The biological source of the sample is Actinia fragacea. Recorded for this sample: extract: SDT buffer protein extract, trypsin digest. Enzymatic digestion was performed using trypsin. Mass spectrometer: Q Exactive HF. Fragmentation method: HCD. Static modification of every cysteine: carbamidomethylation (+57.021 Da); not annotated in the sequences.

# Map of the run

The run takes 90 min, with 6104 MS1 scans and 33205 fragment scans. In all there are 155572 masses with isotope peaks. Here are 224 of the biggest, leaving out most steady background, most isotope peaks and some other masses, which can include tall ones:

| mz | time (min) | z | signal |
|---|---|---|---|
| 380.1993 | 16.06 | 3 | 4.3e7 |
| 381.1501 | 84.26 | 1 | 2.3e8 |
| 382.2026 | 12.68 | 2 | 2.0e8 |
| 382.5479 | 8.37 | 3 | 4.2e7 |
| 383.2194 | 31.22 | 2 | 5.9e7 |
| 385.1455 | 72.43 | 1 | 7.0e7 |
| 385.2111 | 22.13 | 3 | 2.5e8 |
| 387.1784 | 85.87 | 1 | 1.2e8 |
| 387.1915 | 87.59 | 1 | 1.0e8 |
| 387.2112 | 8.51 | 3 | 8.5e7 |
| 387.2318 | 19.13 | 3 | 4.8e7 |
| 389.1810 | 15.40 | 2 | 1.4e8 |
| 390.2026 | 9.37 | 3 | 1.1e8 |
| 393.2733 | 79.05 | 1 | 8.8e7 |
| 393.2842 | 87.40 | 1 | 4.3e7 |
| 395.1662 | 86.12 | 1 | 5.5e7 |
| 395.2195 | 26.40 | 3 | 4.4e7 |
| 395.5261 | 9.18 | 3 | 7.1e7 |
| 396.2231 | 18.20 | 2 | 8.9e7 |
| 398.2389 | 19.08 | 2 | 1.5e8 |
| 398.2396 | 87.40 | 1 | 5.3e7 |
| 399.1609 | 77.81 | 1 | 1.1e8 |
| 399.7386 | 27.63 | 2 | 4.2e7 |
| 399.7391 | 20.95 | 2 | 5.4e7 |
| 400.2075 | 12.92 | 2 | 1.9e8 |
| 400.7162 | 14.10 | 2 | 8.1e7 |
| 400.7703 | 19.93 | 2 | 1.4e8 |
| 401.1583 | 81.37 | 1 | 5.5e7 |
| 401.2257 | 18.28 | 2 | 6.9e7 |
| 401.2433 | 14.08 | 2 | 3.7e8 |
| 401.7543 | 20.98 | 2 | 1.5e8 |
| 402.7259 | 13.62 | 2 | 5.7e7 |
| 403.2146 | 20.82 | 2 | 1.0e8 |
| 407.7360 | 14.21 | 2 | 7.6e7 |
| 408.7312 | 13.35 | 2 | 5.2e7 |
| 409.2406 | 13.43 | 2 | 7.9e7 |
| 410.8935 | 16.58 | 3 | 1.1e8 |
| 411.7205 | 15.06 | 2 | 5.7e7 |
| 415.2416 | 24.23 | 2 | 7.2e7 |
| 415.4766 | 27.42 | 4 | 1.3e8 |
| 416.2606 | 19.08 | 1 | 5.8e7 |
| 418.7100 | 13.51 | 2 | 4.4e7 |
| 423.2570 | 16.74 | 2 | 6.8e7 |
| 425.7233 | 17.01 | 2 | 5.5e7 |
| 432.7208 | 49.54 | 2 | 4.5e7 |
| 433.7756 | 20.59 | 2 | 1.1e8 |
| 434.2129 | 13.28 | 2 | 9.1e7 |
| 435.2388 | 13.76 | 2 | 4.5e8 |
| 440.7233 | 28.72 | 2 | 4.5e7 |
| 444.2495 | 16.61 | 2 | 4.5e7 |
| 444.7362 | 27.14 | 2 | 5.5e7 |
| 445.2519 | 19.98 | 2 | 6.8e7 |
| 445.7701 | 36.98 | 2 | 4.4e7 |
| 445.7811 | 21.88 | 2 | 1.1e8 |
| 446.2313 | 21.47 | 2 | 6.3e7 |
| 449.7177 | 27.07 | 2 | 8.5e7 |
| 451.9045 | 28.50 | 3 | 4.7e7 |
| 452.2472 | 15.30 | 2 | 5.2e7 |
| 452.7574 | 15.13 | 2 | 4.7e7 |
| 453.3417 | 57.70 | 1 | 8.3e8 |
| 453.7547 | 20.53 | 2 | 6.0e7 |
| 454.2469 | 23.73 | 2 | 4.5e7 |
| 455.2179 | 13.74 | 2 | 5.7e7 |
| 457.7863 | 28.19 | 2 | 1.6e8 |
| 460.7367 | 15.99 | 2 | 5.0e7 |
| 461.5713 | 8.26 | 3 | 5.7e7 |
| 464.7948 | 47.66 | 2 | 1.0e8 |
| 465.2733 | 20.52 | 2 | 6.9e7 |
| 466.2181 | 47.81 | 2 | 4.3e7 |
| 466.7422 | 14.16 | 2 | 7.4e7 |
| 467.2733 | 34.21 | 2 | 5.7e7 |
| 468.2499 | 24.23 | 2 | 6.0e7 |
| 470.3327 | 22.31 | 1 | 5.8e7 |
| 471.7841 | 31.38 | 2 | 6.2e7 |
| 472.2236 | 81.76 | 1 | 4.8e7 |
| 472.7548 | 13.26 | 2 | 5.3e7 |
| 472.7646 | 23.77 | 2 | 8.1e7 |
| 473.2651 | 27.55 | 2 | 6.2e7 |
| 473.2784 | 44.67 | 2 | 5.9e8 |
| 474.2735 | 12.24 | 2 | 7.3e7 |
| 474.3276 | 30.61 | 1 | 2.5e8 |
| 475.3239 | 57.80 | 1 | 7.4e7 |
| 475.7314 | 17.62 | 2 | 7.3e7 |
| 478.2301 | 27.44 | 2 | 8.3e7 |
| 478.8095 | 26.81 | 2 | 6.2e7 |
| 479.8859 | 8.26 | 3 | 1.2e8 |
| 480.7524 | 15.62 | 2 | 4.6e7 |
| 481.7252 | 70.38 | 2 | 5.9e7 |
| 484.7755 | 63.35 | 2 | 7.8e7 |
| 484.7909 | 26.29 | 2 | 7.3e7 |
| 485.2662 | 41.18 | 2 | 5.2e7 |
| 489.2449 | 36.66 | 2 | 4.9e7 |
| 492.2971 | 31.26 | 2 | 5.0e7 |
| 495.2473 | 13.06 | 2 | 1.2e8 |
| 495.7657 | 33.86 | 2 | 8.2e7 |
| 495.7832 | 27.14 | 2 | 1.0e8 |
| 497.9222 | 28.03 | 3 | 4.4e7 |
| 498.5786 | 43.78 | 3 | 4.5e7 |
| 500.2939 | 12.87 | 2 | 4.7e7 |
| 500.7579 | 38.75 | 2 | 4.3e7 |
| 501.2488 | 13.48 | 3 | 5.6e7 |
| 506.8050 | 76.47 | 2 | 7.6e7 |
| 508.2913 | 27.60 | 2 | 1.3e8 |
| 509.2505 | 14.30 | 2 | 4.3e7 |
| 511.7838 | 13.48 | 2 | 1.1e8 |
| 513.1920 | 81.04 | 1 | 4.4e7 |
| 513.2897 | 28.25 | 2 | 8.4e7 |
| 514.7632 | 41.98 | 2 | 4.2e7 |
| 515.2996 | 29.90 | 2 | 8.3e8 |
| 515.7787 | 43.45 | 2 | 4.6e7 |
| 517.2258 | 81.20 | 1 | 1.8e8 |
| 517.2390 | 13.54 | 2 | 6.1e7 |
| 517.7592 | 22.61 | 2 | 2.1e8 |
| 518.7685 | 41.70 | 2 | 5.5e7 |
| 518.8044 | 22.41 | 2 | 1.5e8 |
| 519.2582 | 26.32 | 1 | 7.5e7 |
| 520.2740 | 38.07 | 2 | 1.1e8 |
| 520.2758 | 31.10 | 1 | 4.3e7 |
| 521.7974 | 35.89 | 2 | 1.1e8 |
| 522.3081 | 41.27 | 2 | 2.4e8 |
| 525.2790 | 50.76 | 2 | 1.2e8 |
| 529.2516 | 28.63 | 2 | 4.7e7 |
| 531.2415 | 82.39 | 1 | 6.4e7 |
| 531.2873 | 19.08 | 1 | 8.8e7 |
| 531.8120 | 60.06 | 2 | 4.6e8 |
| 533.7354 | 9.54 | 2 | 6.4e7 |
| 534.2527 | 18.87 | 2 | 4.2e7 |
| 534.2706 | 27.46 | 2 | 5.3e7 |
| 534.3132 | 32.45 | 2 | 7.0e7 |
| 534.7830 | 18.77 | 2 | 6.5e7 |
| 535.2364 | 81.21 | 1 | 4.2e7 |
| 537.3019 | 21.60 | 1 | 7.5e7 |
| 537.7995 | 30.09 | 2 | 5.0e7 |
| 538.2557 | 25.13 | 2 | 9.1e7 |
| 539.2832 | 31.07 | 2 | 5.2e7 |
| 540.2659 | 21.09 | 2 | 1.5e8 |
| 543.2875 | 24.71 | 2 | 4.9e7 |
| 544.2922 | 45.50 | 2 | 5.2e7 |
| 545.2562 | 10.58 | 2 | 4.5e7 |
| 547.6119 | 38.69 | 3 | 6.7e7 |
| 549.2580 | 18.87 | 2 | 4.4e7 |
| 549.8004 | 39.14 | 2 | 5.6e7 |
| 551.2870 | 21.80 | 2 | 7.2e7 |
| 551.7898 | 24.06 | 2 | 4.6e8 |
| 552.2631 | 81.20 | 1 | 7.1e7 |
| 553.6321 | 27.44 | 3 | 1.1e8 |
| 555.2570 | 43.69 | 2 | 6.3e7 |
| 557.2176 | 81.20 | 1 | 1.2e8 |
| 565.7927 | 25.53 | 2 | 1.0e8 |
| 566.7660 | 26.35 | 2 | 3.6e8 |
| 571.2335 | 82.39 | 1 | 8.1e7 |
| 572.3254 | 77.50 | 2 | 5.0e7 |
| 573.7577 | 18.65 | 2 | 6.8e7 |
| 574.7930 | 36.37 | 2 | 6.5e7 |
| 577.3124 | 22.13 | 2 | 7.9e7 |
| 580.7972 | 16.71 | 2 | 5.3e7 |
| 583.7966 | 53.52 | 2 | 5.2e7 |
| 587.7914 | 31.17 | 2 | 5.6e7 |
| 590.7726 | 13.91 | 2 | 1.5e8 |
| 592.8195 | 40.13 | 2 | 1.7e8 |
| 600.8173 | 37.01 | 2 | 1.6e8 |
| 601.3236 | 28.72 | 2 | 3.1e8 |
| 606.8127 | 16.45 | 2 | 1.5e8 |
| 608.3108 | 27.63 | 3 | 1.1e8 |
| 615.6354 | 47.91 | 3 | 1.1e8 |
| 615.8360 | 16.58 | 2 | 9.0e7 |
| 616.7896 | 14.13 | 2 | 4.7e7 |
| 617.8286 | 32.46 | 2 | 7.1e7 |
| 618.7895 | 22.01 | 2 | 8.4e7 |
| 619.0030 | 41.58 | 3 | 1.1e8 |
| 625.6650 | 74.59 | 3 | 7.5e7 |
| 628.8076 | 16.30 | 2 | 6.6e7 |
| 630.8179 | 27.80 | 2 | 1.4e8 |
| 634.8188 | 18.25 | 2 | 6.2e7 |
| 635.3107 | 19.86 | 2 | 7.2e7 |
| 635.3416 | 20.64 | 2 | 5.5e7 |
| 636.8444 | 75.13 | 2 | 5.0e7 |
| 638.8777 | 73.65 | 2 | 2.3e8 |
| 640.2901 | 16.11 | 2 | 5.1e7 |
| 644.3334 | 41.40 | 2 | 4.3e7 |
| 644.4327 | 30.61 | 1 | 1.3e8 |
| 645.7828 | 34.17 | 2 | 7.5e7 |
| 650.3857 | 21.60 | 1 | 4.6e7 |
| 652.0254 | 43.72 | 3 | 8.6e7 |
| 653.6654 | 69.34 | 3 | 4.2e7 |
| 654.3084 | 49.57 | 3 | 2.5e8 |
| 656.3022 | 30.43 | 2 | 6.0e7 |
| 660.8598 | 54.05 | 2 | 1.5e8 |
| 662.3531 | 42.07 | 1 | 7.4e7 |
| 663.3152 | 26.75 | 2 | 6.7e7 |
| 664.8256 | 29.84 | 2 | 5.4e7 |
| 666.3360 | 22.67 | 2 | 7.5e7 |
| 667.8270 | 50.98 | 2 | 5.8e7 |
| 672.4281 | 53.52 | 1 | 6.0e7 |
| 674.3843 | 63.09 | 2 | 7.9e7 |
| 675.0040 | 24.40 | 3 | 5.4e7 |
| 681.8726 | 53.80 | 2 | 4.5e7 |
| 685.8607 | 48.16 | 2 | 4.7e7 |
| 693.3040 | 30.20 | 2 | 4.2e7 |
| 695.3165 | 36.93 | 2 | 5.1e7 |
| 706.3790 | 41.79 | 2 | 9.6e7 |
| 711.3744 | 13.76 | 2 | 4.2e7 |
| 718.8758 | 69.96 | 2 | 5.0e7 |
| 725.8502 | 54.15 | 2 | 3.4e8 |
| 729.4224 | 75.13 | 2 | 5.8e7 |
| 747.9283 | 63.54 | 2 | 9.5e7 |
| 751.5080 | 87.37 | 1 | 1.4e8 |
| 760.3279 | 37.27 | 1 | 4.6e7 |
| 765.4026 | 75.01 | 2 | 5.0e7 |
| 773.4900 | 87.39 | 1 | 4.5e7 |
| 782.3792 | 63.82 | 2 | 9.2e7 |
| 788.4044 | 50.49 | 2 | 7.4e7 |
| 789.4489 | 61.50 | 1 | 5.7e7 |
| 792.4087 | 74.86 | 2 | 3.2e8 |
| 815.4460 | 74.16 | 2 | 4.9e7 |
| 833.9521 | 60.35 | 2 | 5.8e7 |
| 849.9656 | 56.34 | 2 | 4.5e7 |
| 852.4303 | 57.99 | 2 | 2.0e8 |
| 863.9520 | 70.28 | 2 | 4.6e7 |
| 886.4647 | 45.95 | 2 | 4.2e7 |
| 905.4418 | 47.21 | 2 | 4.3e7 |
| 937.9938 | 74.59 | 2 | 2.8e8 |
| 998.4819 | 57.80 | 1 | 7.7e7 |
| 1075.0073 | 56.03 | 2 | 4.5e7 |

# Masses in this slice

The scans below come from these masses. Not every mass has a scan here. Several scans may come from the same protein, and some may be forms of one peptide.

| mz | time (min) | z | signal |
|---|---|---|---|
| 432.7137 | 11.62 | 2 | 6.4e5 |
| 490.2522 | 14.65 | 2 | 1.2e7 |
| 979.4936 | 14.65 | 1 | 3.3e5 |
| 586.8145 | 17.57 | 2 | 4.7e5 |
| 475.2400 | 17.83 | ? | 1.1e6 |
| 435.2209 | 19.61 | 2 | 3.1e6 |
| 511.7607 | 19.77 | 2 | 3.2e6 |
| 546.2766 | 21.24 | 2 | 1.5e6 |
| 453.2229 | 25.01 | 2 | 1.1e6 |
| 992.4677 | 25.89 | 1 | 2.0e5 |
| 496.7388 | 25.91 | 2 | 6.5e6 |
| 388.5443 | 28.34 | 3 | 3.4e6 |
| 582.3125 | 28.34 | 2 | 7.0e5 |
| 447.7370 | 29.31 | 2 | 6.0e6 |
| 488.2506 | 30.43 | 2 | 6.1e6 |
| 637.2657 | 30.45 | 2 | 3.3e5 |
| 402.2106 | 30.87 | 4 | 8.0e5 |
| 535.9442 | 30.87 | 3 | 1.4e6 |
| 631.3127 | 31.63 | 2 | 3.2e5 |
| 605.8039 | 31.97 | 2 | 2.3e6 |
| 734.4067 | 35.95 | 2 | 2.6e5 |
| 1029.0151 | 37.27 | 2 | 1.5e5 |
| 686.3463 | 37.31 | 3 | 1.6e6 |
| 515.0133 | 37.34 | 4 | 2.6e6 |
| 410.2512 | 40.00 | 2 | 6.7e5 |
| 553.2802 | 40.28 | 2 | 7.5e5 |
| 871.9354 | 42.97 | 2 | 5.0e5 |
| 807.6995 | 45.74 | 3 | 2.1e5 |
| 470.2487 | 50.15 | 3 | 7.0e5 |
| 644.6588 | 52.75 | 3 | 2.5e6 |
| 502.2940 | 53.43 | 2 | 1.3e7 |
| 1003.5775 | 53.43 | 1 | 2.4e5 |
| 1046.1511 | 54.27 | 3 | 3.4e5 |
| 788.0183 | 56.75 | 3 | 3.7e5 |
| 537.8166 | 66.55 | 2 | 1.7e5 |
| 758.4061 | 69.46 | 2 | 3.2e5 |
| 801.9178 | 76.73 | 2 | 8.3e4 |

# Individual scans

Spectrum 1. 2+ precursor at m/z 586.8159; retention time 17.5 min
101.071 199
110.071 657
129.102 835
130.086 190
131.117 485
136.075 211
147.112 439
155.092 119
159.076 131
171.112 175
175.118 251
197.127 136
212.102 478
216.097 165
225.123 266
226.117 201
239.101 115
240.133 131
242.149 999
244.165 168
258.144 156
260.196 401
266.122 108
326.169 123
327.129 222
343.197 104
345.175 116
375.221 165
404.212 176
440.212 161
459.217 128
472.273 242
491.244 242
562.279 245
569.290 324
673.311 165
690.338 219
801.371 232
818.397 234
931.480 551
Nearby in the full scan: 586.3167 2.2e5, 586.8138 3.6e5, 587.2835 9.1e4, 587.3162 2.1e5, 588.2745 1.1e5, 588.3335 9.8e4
Likeliest peptide: LQIQQASGAEK (high, 99%)
Assignments:
147.112  y(1)
404.212  y(4)
491.244  y(5)
562.279  y(6)
690.338  y(7)
818.397  y(8)
931.480  y(9)
242.149  b(2)
129.102  y(1)-H2O
130.086  y(1)-NH3
258.144  y(2)-H2O
673.311  y(7)-NH3
801.371  y(8)-NH3
225.123  b(2)-NH3
216.097  int ASG
101.071  immonium Q

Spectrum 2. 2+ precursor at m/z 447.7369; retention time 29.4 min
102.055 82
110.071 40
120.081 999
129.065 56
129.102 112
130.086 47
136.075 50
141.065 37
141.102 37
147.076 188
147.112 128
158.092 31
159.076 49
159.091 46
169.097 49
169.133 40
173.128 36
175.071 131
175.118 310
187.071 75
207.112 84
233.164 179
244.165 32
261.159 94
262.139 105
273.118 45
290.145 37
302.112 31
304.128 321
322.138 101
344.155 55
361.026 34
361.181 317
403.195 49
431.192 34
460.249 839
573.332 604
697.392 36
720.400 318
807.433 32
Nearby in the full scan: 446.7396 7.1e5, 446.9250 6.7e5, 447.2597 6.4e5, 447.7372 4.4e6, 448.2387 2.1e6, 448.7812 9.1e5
Likeliest peptide: SSFLVADR (high, 99%)
Assignments:
175.118  y(1)
290.145  y(2)
361.181  y(3)
460.249  y(4)
573.332  y(5)
720.400  y(6)
807.433  y(7)
175.071  b(2)
322.138  b(3)
158.092  y(1)-NH3
273.118  y(2)-NH3
344.155  y(3)-NH3
304.128  b(3)-H2O
147.076  a(2)
159.076  int AD-CO
187.071  int AD
233.164  int FL-CO
261.159  int FL
120.081  immonium F

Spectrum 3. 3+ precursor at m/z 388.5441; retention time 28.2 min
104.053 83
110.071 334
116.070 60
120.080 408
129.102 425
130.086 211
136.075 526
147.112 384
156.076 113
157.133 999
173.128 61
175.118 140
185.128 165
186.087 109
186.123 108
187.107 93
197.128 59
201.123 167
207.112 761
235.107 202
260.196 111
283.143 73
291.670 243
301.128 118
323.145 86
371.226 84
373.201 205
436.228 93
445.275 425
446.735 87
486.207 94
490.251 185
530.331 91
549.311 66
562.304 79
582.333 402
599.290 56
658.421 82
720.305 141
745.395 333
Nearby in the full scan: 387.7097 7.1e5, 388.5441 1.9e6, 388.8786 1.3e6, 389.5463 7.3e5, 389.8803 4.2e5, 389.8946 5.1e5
Likeliest peptide: ALSFYHGQIK (high, 99%)
Assignments:
147.112  y(1)
260.196  y(2)
445.275  y(4)
582.333  y(5)
291.670  y(5)++
745.395  y(6)
373.201  y(6)++
446.735  y(7)++
490.251  y(8)++
185.128  b(2)
129.102  y(1)-H2O
130.086  y(1)-NH3
371.226  y(3)-NH3
157.133  a(2)
173.128  int LS-CO
186.087  int GQ
201.123  int LS
207.112  int SF-CO
235.107  int SF
301.128  int YH
323.145  int HGQ
436.228  int HGQI
486.207  int YHGQ
110.071  immonium H
120.080  immonium F
136.075  immonium Y

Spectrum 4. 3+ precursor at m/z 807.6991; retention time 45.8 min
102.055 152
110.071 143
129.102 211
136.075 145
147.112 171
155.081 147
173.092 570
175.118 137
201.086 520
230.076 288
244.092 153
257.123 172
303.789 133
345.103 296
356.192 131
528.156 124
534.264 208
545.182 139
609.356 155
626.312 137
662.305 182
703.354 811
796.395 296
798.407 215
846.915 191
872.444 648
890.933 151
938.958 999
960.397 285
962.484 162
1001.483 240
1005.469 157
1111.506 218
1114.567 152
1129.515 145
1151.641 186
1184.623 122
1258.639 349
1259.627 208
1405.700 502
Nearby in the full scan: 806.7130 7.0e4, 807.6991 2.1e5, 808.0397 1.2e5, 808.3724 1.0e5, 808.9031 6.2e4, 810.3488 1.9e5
Likeliest peptide: AENDDPSTWPGHLEPLGSQNEK (high, 99%)
Assignments:
147.112  y(1)
662.305  y(6)
872.444  y(8)
1001.483  y(9)
1114.567  y(10)
626.312  y(11)++
1405.700  y(13)
703.354  y(13)++
796.395  y(14)++
846.915  y(15)++
938.958  y(17)++
201.086  b(2)
545.182  b(5)
129.102  y(1)-H2O
528.156  b(5)-NH3
173.092  a(2)
155.081  int PG
230.076  int ND
244.092  int EN
345.103  int NDD
534.264  int PGHLE
102.055  immonium E
110.071  immonium H

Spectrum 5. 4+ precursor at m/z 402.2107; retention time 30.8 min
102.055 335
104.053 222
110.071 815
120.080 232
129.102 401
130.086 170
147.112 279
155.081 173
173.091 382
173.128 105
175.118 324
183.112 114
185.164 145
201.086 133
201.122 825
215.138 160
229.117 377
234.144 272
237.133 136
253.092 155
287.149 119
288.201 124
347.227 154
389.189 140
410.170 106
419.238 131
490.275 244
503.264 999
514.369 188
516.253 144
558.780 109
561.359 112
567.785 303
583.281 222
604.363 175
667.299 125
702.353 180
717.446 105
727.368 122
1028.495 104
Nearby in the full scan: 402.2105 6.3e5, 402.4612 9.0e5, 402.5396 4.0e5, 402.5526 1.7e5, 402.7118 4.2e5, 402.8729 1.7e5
Likeliest peptide: IDLVHDSVENHLSK (high, 99%)
Assignments:
147.112  y(1)
234.144  y(2)
347.227  y(3)
727.368  y(6)
1028.495  y(9)
583.281  y(10)++
389.189  y(10)+++
229.117  b(2)
129.102  y(1)-H2O
130.086  y(1)-NH3
201.122  a(2)
102.055  immonium E
110.071  immonium H

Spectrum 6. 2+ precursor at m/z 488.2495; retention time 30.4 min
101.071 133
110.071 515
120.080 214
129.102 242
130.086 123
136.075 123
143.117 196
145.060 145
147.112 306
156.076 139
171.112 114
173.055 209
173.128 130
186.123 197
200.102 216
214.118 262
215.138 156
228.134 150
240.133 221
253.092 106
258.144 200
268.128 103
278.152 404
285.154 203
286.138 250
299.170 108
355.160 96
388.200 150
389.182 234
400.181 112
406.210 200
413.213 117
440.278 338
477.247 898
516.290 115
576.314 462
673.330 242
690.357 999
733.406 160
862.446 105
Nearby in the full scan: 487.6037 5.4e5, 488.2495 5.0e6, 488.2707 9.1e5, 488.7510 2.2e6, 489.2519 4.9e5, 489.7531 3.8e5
Likeliest peptide: DGLNVAQMK (high, 99%)
Assignments:
147.112  y(1)
278.152  y(2)
406.210  y(3)
477.247  y(4)
576.314  y(5)
690.357  y(6)
173.055  b(2)
286.138  b(3)
400.181  b(4)
129.102  y(1)-H2O
130.086  y(1)-NH3
388.200  y(3)-H2O
389.182  y(3)-NH3
673.330  y(6)-NH3
268.128  b(3)-H2O
145.060  a(2)
258.144  a(3)
143.117  int GL-CO
171.112  int GL
186.123  int NV-CO
200.102  int AQ
214.118  int NV
228.134  int LN
285.154  int GLN
299.170  int VAQ
413.213  int NVAQ
101.071  immonium Q

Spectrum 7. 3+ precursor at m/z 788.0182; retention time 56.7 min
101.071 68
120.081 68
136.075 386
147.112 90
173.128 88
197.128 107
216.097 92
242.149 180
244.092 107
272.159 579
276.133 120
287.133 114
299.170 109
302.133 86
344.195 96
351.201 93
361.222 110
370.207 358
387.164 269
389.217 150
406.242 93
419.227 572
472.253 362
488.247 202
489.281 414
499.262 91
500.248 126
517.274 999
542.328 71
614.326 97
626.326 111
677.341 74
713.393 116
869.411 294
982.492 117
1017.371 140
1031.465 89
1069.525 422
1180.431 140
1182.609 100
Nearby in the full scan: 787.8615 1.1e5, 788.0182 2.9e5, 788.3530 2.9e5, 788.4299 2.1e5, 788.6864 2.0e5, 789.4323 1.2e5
Likeliest peptide: NEEDKDNDGYISLNEFQGFK (fairly high, 90%)
Assignments:
147.112  y(1)
351.201  y(3)
626.326  y(5)
869.411  y(7)
982.492  y(8)
1069.525  y(9)
1182.609  y(10)
244.092  b(2)
1017.371  b(9)
1180.431  b(10)
216.097  a(2)
101.071  immonium Q
120.081  immonium F
136.075  immonium Y

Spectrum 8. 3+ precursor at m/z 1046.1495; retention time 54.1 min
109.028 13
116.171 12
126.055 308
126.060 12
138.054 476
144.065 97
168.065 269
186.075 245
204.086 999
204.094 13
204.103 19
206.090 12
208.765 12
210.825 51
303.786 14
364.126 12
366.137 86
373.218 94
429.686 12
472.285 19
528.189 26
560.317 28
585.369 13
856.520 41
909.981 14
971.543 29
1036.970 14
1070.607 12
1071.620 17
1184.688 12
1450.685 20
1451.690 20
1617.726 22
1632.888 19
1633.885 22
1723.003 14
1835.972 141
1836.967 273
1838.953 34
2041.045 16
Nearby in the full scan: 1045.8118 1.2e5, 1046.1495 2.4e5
Likeliest peptide: YNATLVDGTLLVPTR with an N-glycan of about 1502 Da, composition not settled, taking the precursor as the M+2 isotope peak (fairly high, 90%)
Assignments:
373.218  y(3)
472.285  y(4)
585.369  y(5)
856.520  y(8)
971.543  y(9)
1070.607  y(10)
138.054  ox HexNAc fragment
144.065  ox HexNAc fragment
168.065  ox HexNAc-2H2O
186.075  ox HexNAc-H2O
204.086  ox HexNAc
366.137  ox HexHexNAc
528.189  ox Hex2HexNAc
1632.888  Y0
1835.972  Y1
1633.885  Y0 iso1
1836.967  Y1 iso1

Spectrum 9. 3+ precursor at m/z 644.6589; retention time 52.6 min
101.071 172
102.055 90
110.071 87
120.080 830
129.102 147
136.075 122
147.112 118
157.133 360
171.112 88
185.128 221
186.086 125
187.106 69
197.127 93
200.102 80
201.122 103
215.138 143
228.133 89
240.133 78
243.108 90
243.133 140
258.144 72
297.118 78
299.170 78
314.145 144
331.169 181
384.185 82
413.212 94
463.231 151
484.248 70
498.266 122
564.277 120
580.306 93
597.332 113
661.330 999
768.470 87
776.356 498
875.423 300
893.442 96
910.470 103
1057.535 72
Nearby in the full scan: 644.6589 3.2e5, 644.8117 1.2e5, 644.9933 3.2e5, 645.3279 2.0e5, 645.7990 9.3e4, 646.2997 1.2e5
Likeliest peptide: QQGIQISSQCIWDLQK (very low, 35%)
Assignments:
147.112  y(1)
314.145  b(3)
129.102  y(1)-H2O
258.144  y(2)-NH3
893.442  y(15)-H2O++
297.118  b(3)-NH3
101.071  a(1)

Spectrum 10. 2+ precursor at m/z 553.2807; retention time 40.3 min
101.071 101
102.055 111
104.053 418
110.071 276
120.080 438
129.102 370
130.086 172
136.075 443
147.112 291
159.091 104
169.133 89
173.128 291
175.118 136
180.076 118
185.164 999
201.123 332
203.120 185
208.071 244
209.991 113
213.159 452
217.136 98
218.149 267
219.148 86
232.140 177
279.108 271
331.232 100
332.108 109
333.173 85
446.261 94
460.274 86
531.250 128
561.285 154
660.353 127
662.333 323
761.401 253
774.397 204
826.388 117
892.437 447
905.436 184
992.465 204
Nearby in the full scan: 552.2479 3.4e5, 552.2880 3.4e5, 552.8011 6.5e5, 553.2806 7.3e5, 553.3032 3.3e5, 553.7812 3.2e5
Likeliest peptide: LSMNVDLDAK (high, 99%)
Assignments:
147.112  y(1)
218.149  y(2)
333.173  y(3)
446.261  y(4)
561.285  y(5)
660.353  y(6)
774.397  y(7)
905.436  y(8)
992.465  y(9)
201.123  b(2)
129.102  y(1)-H2O
130.086  y(1)-NH3
173.128  a(2)
104.053  immonium M

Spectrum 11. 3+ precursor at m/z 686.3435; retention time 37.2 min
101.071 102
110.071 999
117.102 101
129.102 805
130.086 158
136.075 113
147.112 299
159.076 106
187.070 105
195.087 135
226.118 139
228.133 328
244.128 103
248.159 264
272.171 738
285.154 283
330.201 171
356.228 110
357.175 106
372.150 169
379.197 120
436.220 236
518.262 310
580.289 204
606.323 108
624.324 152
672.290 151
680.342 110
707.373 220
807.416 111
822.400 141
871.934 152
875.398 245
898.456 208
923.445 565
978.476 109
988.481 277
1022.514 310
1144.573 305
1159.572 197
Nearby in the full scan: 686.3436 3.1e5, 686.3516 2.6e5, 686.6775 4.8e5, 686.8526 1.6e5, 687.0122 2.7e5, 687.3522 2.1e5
Likeliest peptide: ADKENNILHVTDTGIGMTK (fairly high, 90%)
Assignments:
147.112  y(1)
248.159  y(2)
379.197  y(3)
436.220  y(4)
606.323  y(6)
707.373  y(7)
822.400  y(8)
923.445  y(9)
1022.514  y(10)
1159.572  y(11)
580.289  y(11)++
807.416  y(15)++
871.934  y(16)++
624.324  y(17)+++
187.070  b(2)
672.290  b(6)
898.456  b(8)
518.262  b(9)++
129.102  y(1)-H2O
130.086  y(1)-NH3
159.076  a(2)
680.342  p-H2O+++
228.133  int NI
244.128  int DK
110.071  immonium H

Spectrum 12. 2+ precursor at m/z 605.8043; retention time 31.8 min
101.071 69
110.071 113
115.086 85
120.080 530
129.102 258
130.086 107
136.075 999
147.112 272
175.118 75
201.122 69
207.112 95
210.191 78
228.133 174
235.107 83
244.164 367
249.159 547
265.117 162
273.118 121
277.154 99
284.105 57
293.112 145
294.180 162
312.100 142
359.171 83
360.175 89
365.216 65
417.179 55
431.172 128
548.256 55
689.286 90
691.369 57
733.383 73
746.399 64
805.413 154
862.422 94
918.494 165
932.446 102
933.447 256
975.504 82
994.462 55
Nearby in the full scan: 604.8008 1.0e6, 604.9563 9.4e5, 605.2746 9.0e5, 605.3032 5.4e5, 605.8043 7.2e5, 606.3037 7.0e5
Likeliest peptide: YEINTNLSTR (fairly high, 90%)
Assignments:
175.118  y(1)
691.369  y(6)
805.413  y(7)
918.494  y(8)
293.112  b(2)
265.117  a(2)
136.075  immonium Y

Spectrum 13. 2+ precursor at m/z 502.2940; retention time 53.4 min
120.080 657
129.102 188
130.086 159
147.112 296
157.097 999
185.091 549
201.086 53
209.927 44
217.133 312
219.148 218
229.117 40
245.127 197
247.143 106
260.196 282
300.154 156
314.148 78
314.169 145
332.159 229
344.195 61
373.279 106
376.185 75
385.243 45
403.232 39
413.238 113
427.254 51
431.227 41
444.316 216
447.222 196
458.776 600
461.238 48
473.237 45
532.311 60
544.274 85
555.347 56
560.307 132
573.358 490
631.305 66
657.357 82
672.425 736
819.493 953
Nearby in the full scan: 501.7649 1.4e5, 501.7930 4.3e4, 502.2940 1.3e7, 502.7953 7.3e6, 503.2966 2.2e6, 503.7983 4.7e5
Likeliest peptide: SPFVEALLK (high, 99%)
Assignments:
147.112  y(1)
260.196  y(2)
373.279  y(3)
444.316  y(4)
573.358  y(5)
672.425  y(6)
819.493  y(7)
458.776  y(8)++
185.091  b(2)
332.159  b(3)
431.227  b(4)
631.305  b(6)
129.102  y(1)-H2O
130.086  y(1)-NH3
555.347  y(5)-H2O
314.148  b(3)-H2O
157.097  a(2)
403.232  a(4)
201.086  int EA
217.133  int PF-CO
219.148  int FV-CO
229.117  int VE
245.127  int PF
247.143  int FV
300.154  int VEA
314.169  int EAL
344.195  int PFV
376.185  int FVE
413.238  int VEAL
427.254  int EALL
447.222  int FVEA
473.237  int PFVE
544.274  int PFVEA
657.357  int PFVEAL
120.080  immonium F

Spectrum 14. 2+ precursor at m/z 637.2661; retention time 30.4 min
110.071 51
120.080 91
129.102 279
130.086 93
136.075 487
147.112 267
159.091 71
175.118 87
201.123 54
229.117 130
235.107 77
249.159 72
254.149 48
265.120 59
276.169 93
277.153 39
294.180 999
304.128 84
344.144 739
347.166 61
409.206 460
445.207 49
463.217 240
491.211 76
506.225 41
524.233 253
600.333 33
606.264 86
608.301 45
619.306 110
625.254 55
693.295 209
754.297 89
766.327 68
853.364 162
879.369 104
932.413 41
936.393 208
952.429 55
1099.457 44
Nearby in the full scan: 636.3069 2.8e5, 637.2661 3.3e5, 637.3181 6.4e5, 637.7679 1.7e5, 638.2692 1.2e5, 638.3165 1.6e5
Likeliest peptide: SSYGWSGNMER (high, 98%)
Assignments:
175.118  y(1)
606.264  y(5)
693.295  y(6)
879.369  y(7)
936.393  y(8)
1099.457  y(9)
136.075  immonium Y
159.091  immonium W

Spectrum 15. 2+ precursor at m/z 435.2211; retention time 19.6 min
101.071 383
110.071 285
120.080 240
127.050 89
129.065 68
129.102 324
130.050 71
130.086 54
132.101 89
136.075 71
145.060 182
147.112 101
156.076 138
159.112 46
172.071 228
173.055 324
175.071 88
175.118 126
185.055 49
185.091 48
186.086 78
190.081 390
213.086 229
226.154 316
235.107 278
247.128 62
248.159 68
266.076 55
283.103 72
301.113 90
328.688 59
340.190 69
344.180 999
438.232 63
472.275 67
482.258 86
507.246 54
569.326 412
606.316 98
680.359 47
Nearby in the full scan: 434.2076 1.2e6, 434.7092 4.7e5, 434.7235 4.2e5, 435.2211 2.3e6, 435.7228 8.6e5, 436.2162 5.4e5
Likeliest peptide: DGQPKPDI (high, 99%)
Assignments:
132.101  y(1)
247.128  y(2)
344.180  y(3)
472.275  y(4)
569.326  y(5)
173.055  b(2)
301.113  b(3)
680.359  y(6)-NH3
340.190  y(6)-H2O++
283.103  b(3)-H2O
145.060  a(2)
438.232  int PKPD
101.071  immonium Q

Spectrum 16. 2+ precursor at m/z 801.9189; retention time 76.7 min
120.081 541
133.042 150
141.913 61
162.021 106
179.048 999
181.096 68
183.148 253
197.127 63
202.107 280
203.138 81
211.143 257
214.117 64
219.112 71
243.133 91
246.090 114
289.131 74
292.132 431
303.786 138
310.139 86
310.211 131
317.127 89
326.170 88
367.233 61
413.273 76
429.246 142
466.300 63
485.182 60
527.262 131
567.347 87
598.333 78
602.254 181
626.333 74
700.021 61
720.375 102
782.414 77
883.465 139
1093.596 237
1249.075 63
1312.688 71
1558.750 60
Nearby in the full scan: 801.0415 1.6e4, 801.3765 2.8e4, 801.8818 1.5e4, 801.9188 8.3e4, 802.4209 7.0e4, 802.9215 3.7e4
Likeliest peptide: GMGAPIVGVTPIFAIC (high, 99%)
Assignments:
179.048  y(1)
292.132  y(2)
720.375  y(6)
246.090  b(3)
317.127  b(4)
527.262  b(6)
626.333  b(7)
782.414  b(9)
883.465  b(10)
1093.596  b(12)
289.131  a(4)
598.333  a(7)
183.148  int PI-CO
211.143  int PI
219.112  int FA
310.211  int PIV
367.233  int PIVG
429.246  int PIFA
466.300  int PIVGV
567.347  int PIVGVT
120.081  immonium F
133.042  immonium C(cam)

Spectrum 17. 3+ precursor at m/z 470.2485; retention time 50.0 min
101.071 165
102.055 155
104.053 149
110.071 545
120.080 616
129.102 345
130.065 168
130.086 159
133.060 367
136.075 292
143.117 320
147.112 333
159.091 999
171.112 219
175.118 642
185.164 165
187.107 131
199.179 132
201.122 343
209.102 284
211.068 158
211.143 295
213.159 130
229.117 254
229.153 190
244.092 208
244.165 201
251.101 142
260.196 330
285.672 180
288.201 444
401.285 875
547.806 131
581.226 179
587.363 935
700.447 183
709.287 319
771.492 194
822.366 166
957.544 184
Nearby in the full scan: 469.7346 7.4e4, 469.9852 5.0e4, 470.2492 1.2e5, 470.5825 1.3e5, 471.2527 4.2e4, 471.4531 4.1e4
Likeliest peptide: DQAHEQLWLLR (high, 99%)
Assignments:
175.118  y(1)
288.201  y(2)
401.285  y(3)
587.363  y(4)
700.447  y(5)
957.544  y(7)
547.806  y(8)++
244.092  b(2)
581.226  b(5)
709.287  b(6)
822.366  b(7)
285.672  y(4)-NH3++
209.102  int AH
101.071  immonium Q
102.055  immonium E
110.071  immonium H
159.091  immonium W

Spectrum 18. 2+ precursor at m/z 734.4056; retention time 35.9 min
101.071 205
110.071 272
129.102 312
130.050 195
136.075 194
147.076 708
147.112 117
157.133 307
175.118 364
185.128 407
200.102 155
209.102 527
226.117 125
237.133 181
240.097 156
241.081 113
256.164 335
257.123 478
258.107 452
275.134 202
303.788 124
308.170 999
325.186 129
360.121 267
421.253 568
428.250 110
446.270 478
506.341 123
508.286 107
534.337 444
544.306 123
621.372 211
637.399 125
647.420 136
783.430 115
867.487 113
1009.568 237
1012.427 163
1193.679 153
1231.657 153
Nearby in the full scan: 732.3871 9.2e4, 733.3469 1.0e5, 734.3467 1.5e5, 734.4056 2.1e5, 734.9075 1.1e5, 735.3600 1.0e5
Likeliest peptide: ALAATEKPLNIAQQ (fairly high, 90%)
Assignments:
147.076  y(1)
275.134  y(2)
783.430  y(7)
185.128  b(2)
256.164  b(3)
428.250  b(5)
1009.568  b(10)
1193.679  b(12)
130.050  y(1)-NH3
257.123  y(2)-H2O
258.107  y(2)-NH3
157.133  a(2)
325.186  int PLN
101.071  immonium Q

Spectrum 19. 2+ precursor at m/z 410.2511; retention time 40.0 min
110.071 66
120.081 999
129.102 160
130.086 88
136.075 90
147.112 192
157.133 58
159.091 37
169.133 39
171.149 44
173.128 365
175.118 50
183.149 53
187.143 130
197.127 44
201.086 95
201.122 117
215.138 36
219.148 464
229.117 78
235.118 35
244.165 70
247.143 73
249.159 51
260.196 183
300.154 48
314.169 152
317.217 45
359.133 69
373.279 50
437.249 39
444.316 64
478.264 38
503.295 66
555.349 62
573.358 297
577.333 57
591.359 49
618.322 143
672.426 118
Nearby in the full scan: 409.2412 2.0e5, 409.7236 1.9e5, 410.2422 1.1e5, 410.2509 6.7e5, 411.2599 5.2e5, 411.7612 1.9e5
Compared with scan 13, the neutral mass is about 184.09 Da lighter. The peaks in common include that scan's y(1), y(2), y(3), y(4), y(5) and y(6). Moved by the same mass: that scan's b(4) to 247.143 (b(2) here).
Likeliest peptide: FVEALLK (high, 99%)
Assignments:
147.112  y(1)
260.196  y(2)
373.279  y(3)
444.316  y(4)
573.358  y(5)
672.426  y(6)
247.143  b(2)
129.102  y(1)-H2O
130.086  y(1)-NH3
555.349  y(5)-H2O
219.148  a(2)
201.086  int EA
201.122  int VE-CO
229.117  int VE
300.154  int VEA
314.169  int EAL
120.081  immonium F

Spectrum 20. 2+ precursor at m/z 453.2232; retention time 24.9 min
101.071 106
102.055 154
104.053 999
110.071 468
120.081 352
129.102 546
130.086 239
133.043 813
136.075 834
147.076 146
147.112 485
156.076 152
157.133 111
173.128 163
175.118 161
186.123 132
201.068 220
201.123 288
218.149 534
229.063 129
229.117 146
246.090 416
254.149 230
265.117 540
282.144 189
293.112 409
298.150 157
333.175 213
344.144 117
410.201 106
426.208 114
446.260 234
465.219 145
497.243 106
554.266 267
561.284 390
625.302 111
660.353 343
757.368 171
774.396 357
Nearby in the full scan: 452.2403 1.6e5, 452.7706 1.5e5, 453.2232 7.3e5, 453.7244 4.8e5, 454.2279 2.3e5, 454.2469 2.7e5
Against scan 10, the neutral mass is about 200.12 Da lighter. Recurring here: that scan's y(1), y(2), y(3), y(4), y(5), y(6) and y(7).
Likeliest peptide: MNVDLDAK (high, 99%)
Assignments:
147.112  y(1)
218.149  y(2)
333.175  y(3)
446.260  y(4)
561.284  y(5)
660.353  y(6)
774.396  y(7)
246.090  b(2)
129.102  y(1)-H2O
130.086  y(1)-NH3
201.123  y(2)-NH3
757.368  y(7)-NH3
229.063  b(2)-NH3
229.117  int DL
344.144  int DLD
104.053  immonium M

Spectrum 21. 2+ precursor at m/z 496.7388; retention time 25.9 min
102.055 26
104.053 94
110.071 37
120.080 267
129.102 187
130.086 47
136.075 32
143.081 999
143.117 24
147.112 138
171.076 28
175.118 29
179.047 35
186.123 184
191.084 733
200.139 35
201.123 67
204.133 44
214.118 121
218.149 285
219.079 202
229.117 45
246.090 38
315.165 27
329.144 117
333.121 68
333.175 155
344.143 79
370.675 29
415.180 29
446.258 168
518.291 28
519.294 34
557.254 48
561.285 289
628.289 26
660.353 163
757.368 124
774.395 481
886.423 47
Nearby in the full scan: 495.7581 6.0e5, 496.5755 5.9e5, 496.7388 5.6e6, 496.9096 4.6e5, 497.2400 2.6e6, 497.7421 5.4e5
Compared with scan 20, this peptide measures about 87.03 Da heavier. Shared peaks include that scan's y(1), y(2), y(3), y(4), y(5), y(6) and y(7). Shifted by that mass: scan 20's b(2) to 333.121 (b(3) here).
Likeliest peptide: SMNVDLDAK (high, 99%)
Assignments:
147.112  y(1)
218.149  y(2)
333.175  y(3)
446.258  y(4)
561.285  y(5)
660.353  y(6)
774.395  y(7)
219.079  b(2)
333.121  b(3)
129.102  y(1)-H2O
130.086  y(1)-NH3
200.139  y(2)-H2O
201.123  y(2)-NH3
315.165  y(3)-H2O
757.368  y(7)-NH3
191.084  a(2)
186.123  int NV-CO
214.118  int NV
229.117  int DL
246.090  int MN
329.144  int NVD
344.143  int DLD
415.180  int DLDA
104.053  immonium M

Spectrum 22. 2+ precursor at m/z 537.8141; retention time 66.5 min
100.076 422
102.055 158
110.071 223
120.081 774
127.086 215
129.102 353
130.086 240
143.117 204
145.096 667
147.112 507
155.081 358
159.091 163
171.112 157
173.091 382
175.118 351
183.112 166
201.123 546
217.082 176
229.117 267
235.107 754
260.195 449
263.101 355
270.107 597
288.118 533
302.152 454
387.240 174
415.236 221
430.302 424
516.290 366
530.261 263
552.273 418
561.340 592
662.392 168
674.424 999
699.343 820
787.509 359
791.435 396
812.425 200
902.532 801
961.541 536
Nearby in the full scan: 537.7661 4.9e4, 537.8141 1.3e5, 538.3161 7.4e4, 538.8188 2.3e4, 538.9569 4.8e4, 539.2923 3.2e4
Likeliest peptide: ATDILMGLLK (high, 99%)
Assignments:
147.112  y(1)
260.195  y(2)
430.302  y(4)
561.340  y(5)
674.424  y(6)
787.509  y(7)
902.532  y(8)
173.091  b(2)
288.118  b(3)
129.102  y(1)-H2O
130.086  y(1)-NH3
155.081  b(2)-H2O
270.107  b(3)-H2O
145.096  a(2)
143.117  int GL-CO
171.112  int GL
201.123  int DI-CO
217.082  int TD
229.117  int DI
302.152  int LMG
415.236  int ILMG

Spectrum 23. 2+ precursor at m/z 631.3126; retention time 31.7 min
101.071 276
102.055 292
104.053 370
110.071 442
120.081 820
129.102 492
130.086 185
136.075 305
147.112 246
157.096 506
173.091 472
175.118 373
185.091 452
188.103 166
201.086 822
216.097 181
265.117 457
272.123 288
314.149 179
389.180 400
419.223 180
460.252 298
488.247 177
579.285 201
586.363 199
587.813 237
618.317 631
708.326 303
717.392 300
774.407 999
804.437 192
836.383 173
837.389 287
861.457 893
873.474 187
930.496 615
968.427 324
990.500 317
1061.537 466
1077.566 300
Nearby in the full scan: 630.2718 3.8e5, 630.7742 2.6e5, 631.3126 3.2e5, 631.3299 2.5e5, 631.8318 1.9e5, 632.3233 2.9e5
Likeliest peptide: AEAEGSMQALVR (high, 99%)
Assignments:
175.118  y(1)
586.363  y(5)
804.437  y(7)
861.457  y(8)
990.500  y(9)
1061.537  y(10)
201.086  b(2)
272.123  b(3)
173.091  a(2)
101.071  immonium Q
102.055  immonium E
104.053  immonium M

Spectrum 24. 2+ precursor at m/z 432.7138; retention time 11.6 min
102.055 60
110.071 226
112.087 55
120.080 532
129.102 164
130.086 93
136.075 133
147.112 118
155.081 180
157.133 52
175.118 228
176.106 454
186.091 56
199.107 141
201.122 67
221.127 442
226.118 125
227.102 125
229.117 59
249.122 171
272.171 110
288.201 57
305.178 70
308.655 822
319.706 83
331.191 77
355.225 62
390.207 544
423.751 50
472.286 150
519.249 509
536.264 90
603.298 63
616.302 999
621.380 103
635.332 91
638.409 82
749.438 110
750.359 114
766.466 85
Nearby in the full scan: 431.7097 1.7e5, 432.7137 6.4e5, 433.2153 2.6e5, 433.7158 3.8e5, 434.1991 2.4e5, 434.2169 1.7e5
Likeliest peptide: FTPEGGTR (fairly high, 95%)
Assignments:
175.118  y(1)
390.207  y(4)
519.249  y(5)
616.302  y(6)
308.655  y(6)++
249.122  b(2)
221.127  a(2)
199.107  int TP
227.102  int PE
102.055  immonium E
112.087  immonium R-NH3
120.080  immonium F

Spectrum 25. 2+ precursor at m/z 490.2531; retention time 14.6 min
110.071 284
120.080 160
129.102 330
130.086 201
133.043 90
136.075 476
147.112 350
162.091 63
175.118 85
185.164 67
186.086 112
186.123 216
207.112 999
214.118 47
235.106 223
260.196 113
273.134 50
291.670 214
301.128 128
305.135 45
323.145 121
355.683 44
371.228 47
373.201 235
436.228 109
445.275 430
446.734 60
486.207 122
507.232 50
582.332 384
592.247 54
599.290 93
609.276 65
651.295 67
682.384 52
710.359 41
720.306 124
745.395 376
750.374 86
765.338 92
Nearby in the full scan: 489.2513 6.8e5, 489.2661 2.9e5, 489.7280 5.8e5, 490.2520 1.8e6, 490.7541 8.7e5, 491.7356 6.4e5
Relative to scan 3, this peptide measures about 184.12 Da lighter. Shared peaks include that scan's y(1), y(2), y(4), y(5), y(5)++, y(6), y(6)++ and y(7)++.
Likeliest peptide: SFYHGQIK (high, 99%)
Assignments:
147.112  y(1)
260.196  y(2)
445.275  y(4)
582.332  y(5)
291.670  y(5)++
745.395  y(6)
373.201  y(6)++
446.734  y(7)++
235.106  b(2)
592.247  b(5)
720.306  b(6)
129.102  y(1)-H2O
130.086  y(1)-NH3
371.228  y(3)-NH3
207.112  a(2)
186.086  int GQ
273.134  int YH-CO
301.128  int YH
323.145  int HGQ
436.228  int HGQI
486.207  int YHGQ
110.071  immonium H
120.080  immonium F
136.075  immonium Y

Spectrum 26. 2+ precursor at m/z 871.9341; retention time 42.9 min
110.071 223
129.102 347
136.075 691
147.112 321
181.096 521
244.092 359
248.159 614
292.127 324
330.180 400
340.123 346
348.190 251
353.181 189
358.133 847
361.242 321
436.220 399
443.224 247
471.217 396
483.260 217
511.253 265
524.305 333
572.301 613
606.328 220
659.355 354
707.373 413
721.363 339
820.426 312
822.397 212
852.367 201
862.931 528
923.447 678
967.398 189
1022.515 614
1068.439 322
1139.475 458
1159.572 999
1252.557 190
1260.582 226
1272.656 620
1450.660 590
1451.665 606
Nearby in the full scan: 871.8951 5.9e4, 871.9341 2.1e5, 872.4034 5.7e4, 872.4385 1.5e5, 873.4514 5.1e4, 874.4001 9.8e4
Relative to scan 11, the neutral mass is about 314.16 Da lighter. Shared peaks include scan 11's y(2), y(4), y(6), y(7), y(8), y(9), y(10) and y(11). Shifted by that mass: scan 11's b(6) to 358.133 (b(3) here).
Likeliest peptide: ENNILHVTDTGIGMTK (fairly high, 90%)
Assignments:
147.112  y(1)
248.159  y(2)
436.220  y(4)
606.328  y(6)
707.373  y(7)
822.397  y(8)
923.447  y(9)
1022.515  y(10)
1159.572  y(11)
1272.656  y(12)
244.092  b(2)
358.133  b(3)
471.217  b(4)
721.363  b(6)
820.426  b(7)
129.102  y(1)-H2O
340.123  b(3)-H2O
443.224  a(4)
862.931  p-H2O++
110.071  immonium H

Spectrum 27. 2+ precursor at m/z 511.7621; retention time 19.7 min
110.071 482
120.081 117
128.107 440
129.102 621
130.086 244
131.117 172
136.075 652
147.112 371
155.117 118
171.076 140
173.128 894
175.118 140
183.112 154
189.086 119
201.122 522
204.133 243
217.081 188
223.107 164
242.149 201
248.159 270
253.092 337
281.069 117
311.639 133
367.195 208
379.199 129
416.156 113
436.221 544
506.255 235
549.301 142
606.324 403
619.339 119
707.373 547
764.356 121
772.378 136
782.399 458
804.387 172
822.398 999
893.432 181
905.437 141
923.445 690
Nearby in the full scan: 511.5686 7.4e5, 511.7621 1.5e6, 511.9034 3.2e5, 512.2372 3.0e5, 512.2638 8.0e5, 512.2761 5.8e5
Against scan 26, the neutral mass is about 720.34 Da lighter. Recurring here: that scan's y(1), y(2), y(4), y(6), y(7), y(8) and y(9).
Likeliest peptide: VTDTGIGMTK (high, 99%)
Assignments:
147.112  y(1)
248.159  y(2)
379.199  y(3)
436.221  y(4)
549.301  y(5)
606.324  y(6)
707.373  y(7)
822.398  y(8)
923.445  y(9)
201.122  b(2)
129.102  y(1)-H2O
130.086  y(1)-NH3
804.387  y(8)-H2O
905.437  y(9)-H2O
183.112  b(2)-H2O
173.128  a(2)
189.086  int TD-CO
217.081  int TD

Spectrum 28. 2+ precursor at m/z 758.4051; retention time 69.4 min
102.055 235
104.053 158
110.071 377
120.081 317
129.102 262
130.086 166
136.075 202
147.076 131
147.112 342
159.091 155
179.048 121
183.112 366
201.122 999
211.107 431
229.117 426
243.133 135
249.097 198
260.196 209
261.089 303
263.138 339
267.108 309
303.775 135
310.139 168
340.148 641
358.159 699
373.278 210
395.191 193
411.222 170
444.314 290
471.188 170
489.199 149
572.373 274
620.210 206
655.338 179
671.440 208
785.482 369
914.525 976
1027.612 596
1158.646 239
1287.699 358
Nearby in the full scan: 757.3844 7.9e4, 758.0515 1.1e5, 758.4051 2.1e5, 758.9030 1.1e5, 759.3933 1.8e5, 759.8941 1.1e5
Likeliest peptide: EVEMIENVQALLK (high, 99%)
Assignments:
147.112  y(1)
260.196  y(2)
373.278  y(3)
444.314  y(4)
572.373  y(5)
671.440  y(6)
785.482  y(7)
914.525  y(8)
1027.612  y(9)
1158.646  y(10)
1287.699  y(11)
229.117  b(2)
358.159  b(3)
489.199  b(4)
129.102  y(1)-H2O
130.086  y(1)-NH3
211.107  b(2)-H2O
340.148  b(3)-H2O
471.188  b(4)-H2O
102.055  a(1)
201.122  a(2)
243.133  int IE
261.089  int EM
104.053  immonium M

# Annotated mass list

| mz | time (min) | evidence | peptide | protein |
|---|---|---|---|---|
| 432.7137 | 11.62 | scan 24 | FTPEGGTR | Mitochondrial carnitine/acylcarnitine carrier protein-like (A0A6P8H1T1) |
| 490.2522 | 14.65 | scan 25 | SFYHGQIK | Uncharacterized protein LOC116286621 (A0A6P8GZW3) |
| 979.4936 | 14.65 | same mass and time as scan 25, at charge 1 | SFYHGQIK | Uncharacterized protein LOC116286621 (A0A6P8GZW3) |
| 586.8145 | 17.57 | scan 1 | LQIQQASGAEK | Mitochondrial carnitine/acylcarnitine carrier protein-like (A0A6P8H1T1) |
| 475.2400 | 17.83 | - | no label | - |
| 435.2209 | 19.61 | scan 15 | DGQPKPDI | peptidylprolyl isomerase (A0A6P8J857) |
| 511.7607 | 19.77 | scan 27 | VTDTGIGMTK | Endoplasmin-like (A0A6P8IX34) |
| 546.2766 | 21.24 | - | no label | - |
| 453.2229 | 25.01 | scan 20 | MNVDLDAK | Endoplasmin-like (A0A6P8IX34) |
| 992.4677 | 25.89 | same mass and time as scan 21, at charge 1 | SMNVDLDAK | Endoplasmin-like (A0A6P8IX34) |
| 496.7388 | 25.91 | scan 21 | SMNVDLDAK | Endoplasmin-like (A0A6P8IX34) |
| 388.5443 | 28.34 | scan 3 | ALSFYHGQIK | Uncharacterized protein LOC116286621 (A0A6P8GZW3) |
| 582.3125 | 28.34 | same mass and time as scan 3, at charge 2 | ALSFYHGQIK | Uncharacterized protein LOC116286621 (A0A6P8GZW3) |
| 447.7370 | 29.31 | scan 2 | SSFLVADR | Endoplasmin-like (A0A6P8IX34) |
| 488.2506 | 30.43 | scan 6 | DGLNVAQMK | Endoplasmin-like (A0A6P8IX34) |
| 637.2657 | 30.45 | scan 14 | SSYGWSGNMER | Endoplasmin-like (A0A6P8IX34) |
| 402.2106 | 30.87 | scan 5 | IDLVHDSVENHLSK | Tektin (A0A6P8IIY5) |
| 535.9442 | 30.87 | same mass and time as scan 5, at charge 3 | IDLVHDSVENHLSK | Tektin (A0A6P8IIY5) |
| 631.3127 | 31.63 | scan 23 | AEAEGSMQALVR | Tektin (A0A6P8IIY5) |
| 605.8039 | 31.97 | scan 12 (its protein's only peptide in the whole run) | YEINTNLSTR | UPF0160 protein MYG1, mitochondrial-like (A0A6P8J2W5) (rests on one peptide) |
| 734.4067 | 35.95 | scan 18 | ALAATEKPLNIAQQ | Tektin (A0A6P8IIY5) |
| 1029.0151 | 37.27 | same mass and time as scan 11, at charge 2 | ADKENNILHVTDTGIGMTK | Endoplasmin-like (A0A6P8IX34) |
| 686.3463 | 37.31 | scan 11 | ADKENNILHVTDTGIGMTK | Endoplasmin-like (A0A6P8IX34) |
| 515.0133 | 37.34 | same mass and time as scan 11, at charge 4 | ADKENNILHVTDTGIGMTK | Endoplasmin-like (A0A6P8IX34) |
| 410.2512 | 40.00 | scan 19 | FVEALLK | Endoplasmin-like (A0A6P8IX34) |
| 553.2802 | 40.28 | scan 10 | LSMNVDLDAK | Endoplasmin-like (A0A6P8IX34) |
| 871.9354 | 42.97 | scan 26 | ENNILHVTDTGIGMTK | Endoplasmin-like (A0A6P8IX34) |
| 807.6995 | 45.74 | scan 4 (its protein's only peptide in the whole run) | AENDDPSTWPGHLEPLGSQNEK | tRNA wybutosine-synthesizing protein 5-like (A0A6P8IL35) (rests on one peptide) |
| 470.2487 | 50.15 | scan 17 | DQAHEQLWLLR | Tektin (A0A6P8IIY5) |
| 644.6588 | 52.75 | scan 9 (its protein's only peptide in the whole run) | QQGIQISSQCIWDLQK (only a guess) | Tctex1 domain-containing protein 1-like (A0A6P8HG32), if the peptide is right (rests on one peptide) |
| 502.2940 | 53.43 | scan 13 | SPFVEALLK | Endoplasmin-like (A0A6P8IX34) |
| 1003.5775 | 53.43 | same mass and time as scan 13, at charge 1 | SPFVEALLK | Endoplasmin-like (A0A6P8IX34) |
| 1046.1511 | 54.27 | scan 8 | YNATLVDGTLLVPTR plus an N-glycan near 1502 Da; its composition is open, taking the precursor as the M+2 isotope peak | peptidylprolyl isomerase (A0A6P8J857) |
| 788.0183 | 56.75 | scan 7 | NEEDKDNDGYISLNEFQGFK | peptidylprolyl isomerase (A0A6P8J857) |
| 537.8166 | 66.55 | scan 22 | ATDILMGLLK | RNA helicase (A0A6P8HY08) |
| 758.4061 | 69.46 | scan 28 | EVEMIENVQALLK | Tektin (A0A6P8IIY5) |
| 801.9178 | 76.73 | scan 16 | GMGAPIVGVTPIFAIC | Mitochondrial carnitine/acylcarnitine carrier protein-like (A0A6P8H1T1) |

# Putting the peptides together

- Scans 1, 16 and 24: 3 peptides of Mitochondrial carnitine/acylcarnitine carrier protein-like (LOC116287794, A0A6P8H1T1, Actinia tenebrosa). These scans cover residues 88-103, 152-162 and 212-219 of its 316 residues.
- Scans 2, 6, 10, 11, 13, 14, 19, 20, 21, 26 and 27: 11 peptides of Endoplasmin-like (LOC116304863, A0A6P8IX34, Actinia tenebrosa). These scans cover residues 66-74, 145-163, 209-216, 588-596, 687-697 and 782-791 of its 859 residues.
- Scans 3 and 25: 2 peptides of Uncharacterized protein LOC116286621 (LOC116286621, A0A6P8GZW3, Actinia tenebrosa). These scans cover residues 160-169 of its 279 residues.
- Scans 5, 17, 18, 23 and 28: 5 peptides of Tektin (LOC116301753, A0A6P8IIY5, Actinia tenebrosa). These scans cover residues 180-193, 204-230, 234-244 and 435-446 of its 481 residues.
- Scans 7, 8 and 15: 3 peptides of peptidylprolyl isomerase (LOC116307798, A0A6P8J857, Actinia tenebrosa). These scans cover residues 61-75, 139-146 and 190-209 of its 213 residues.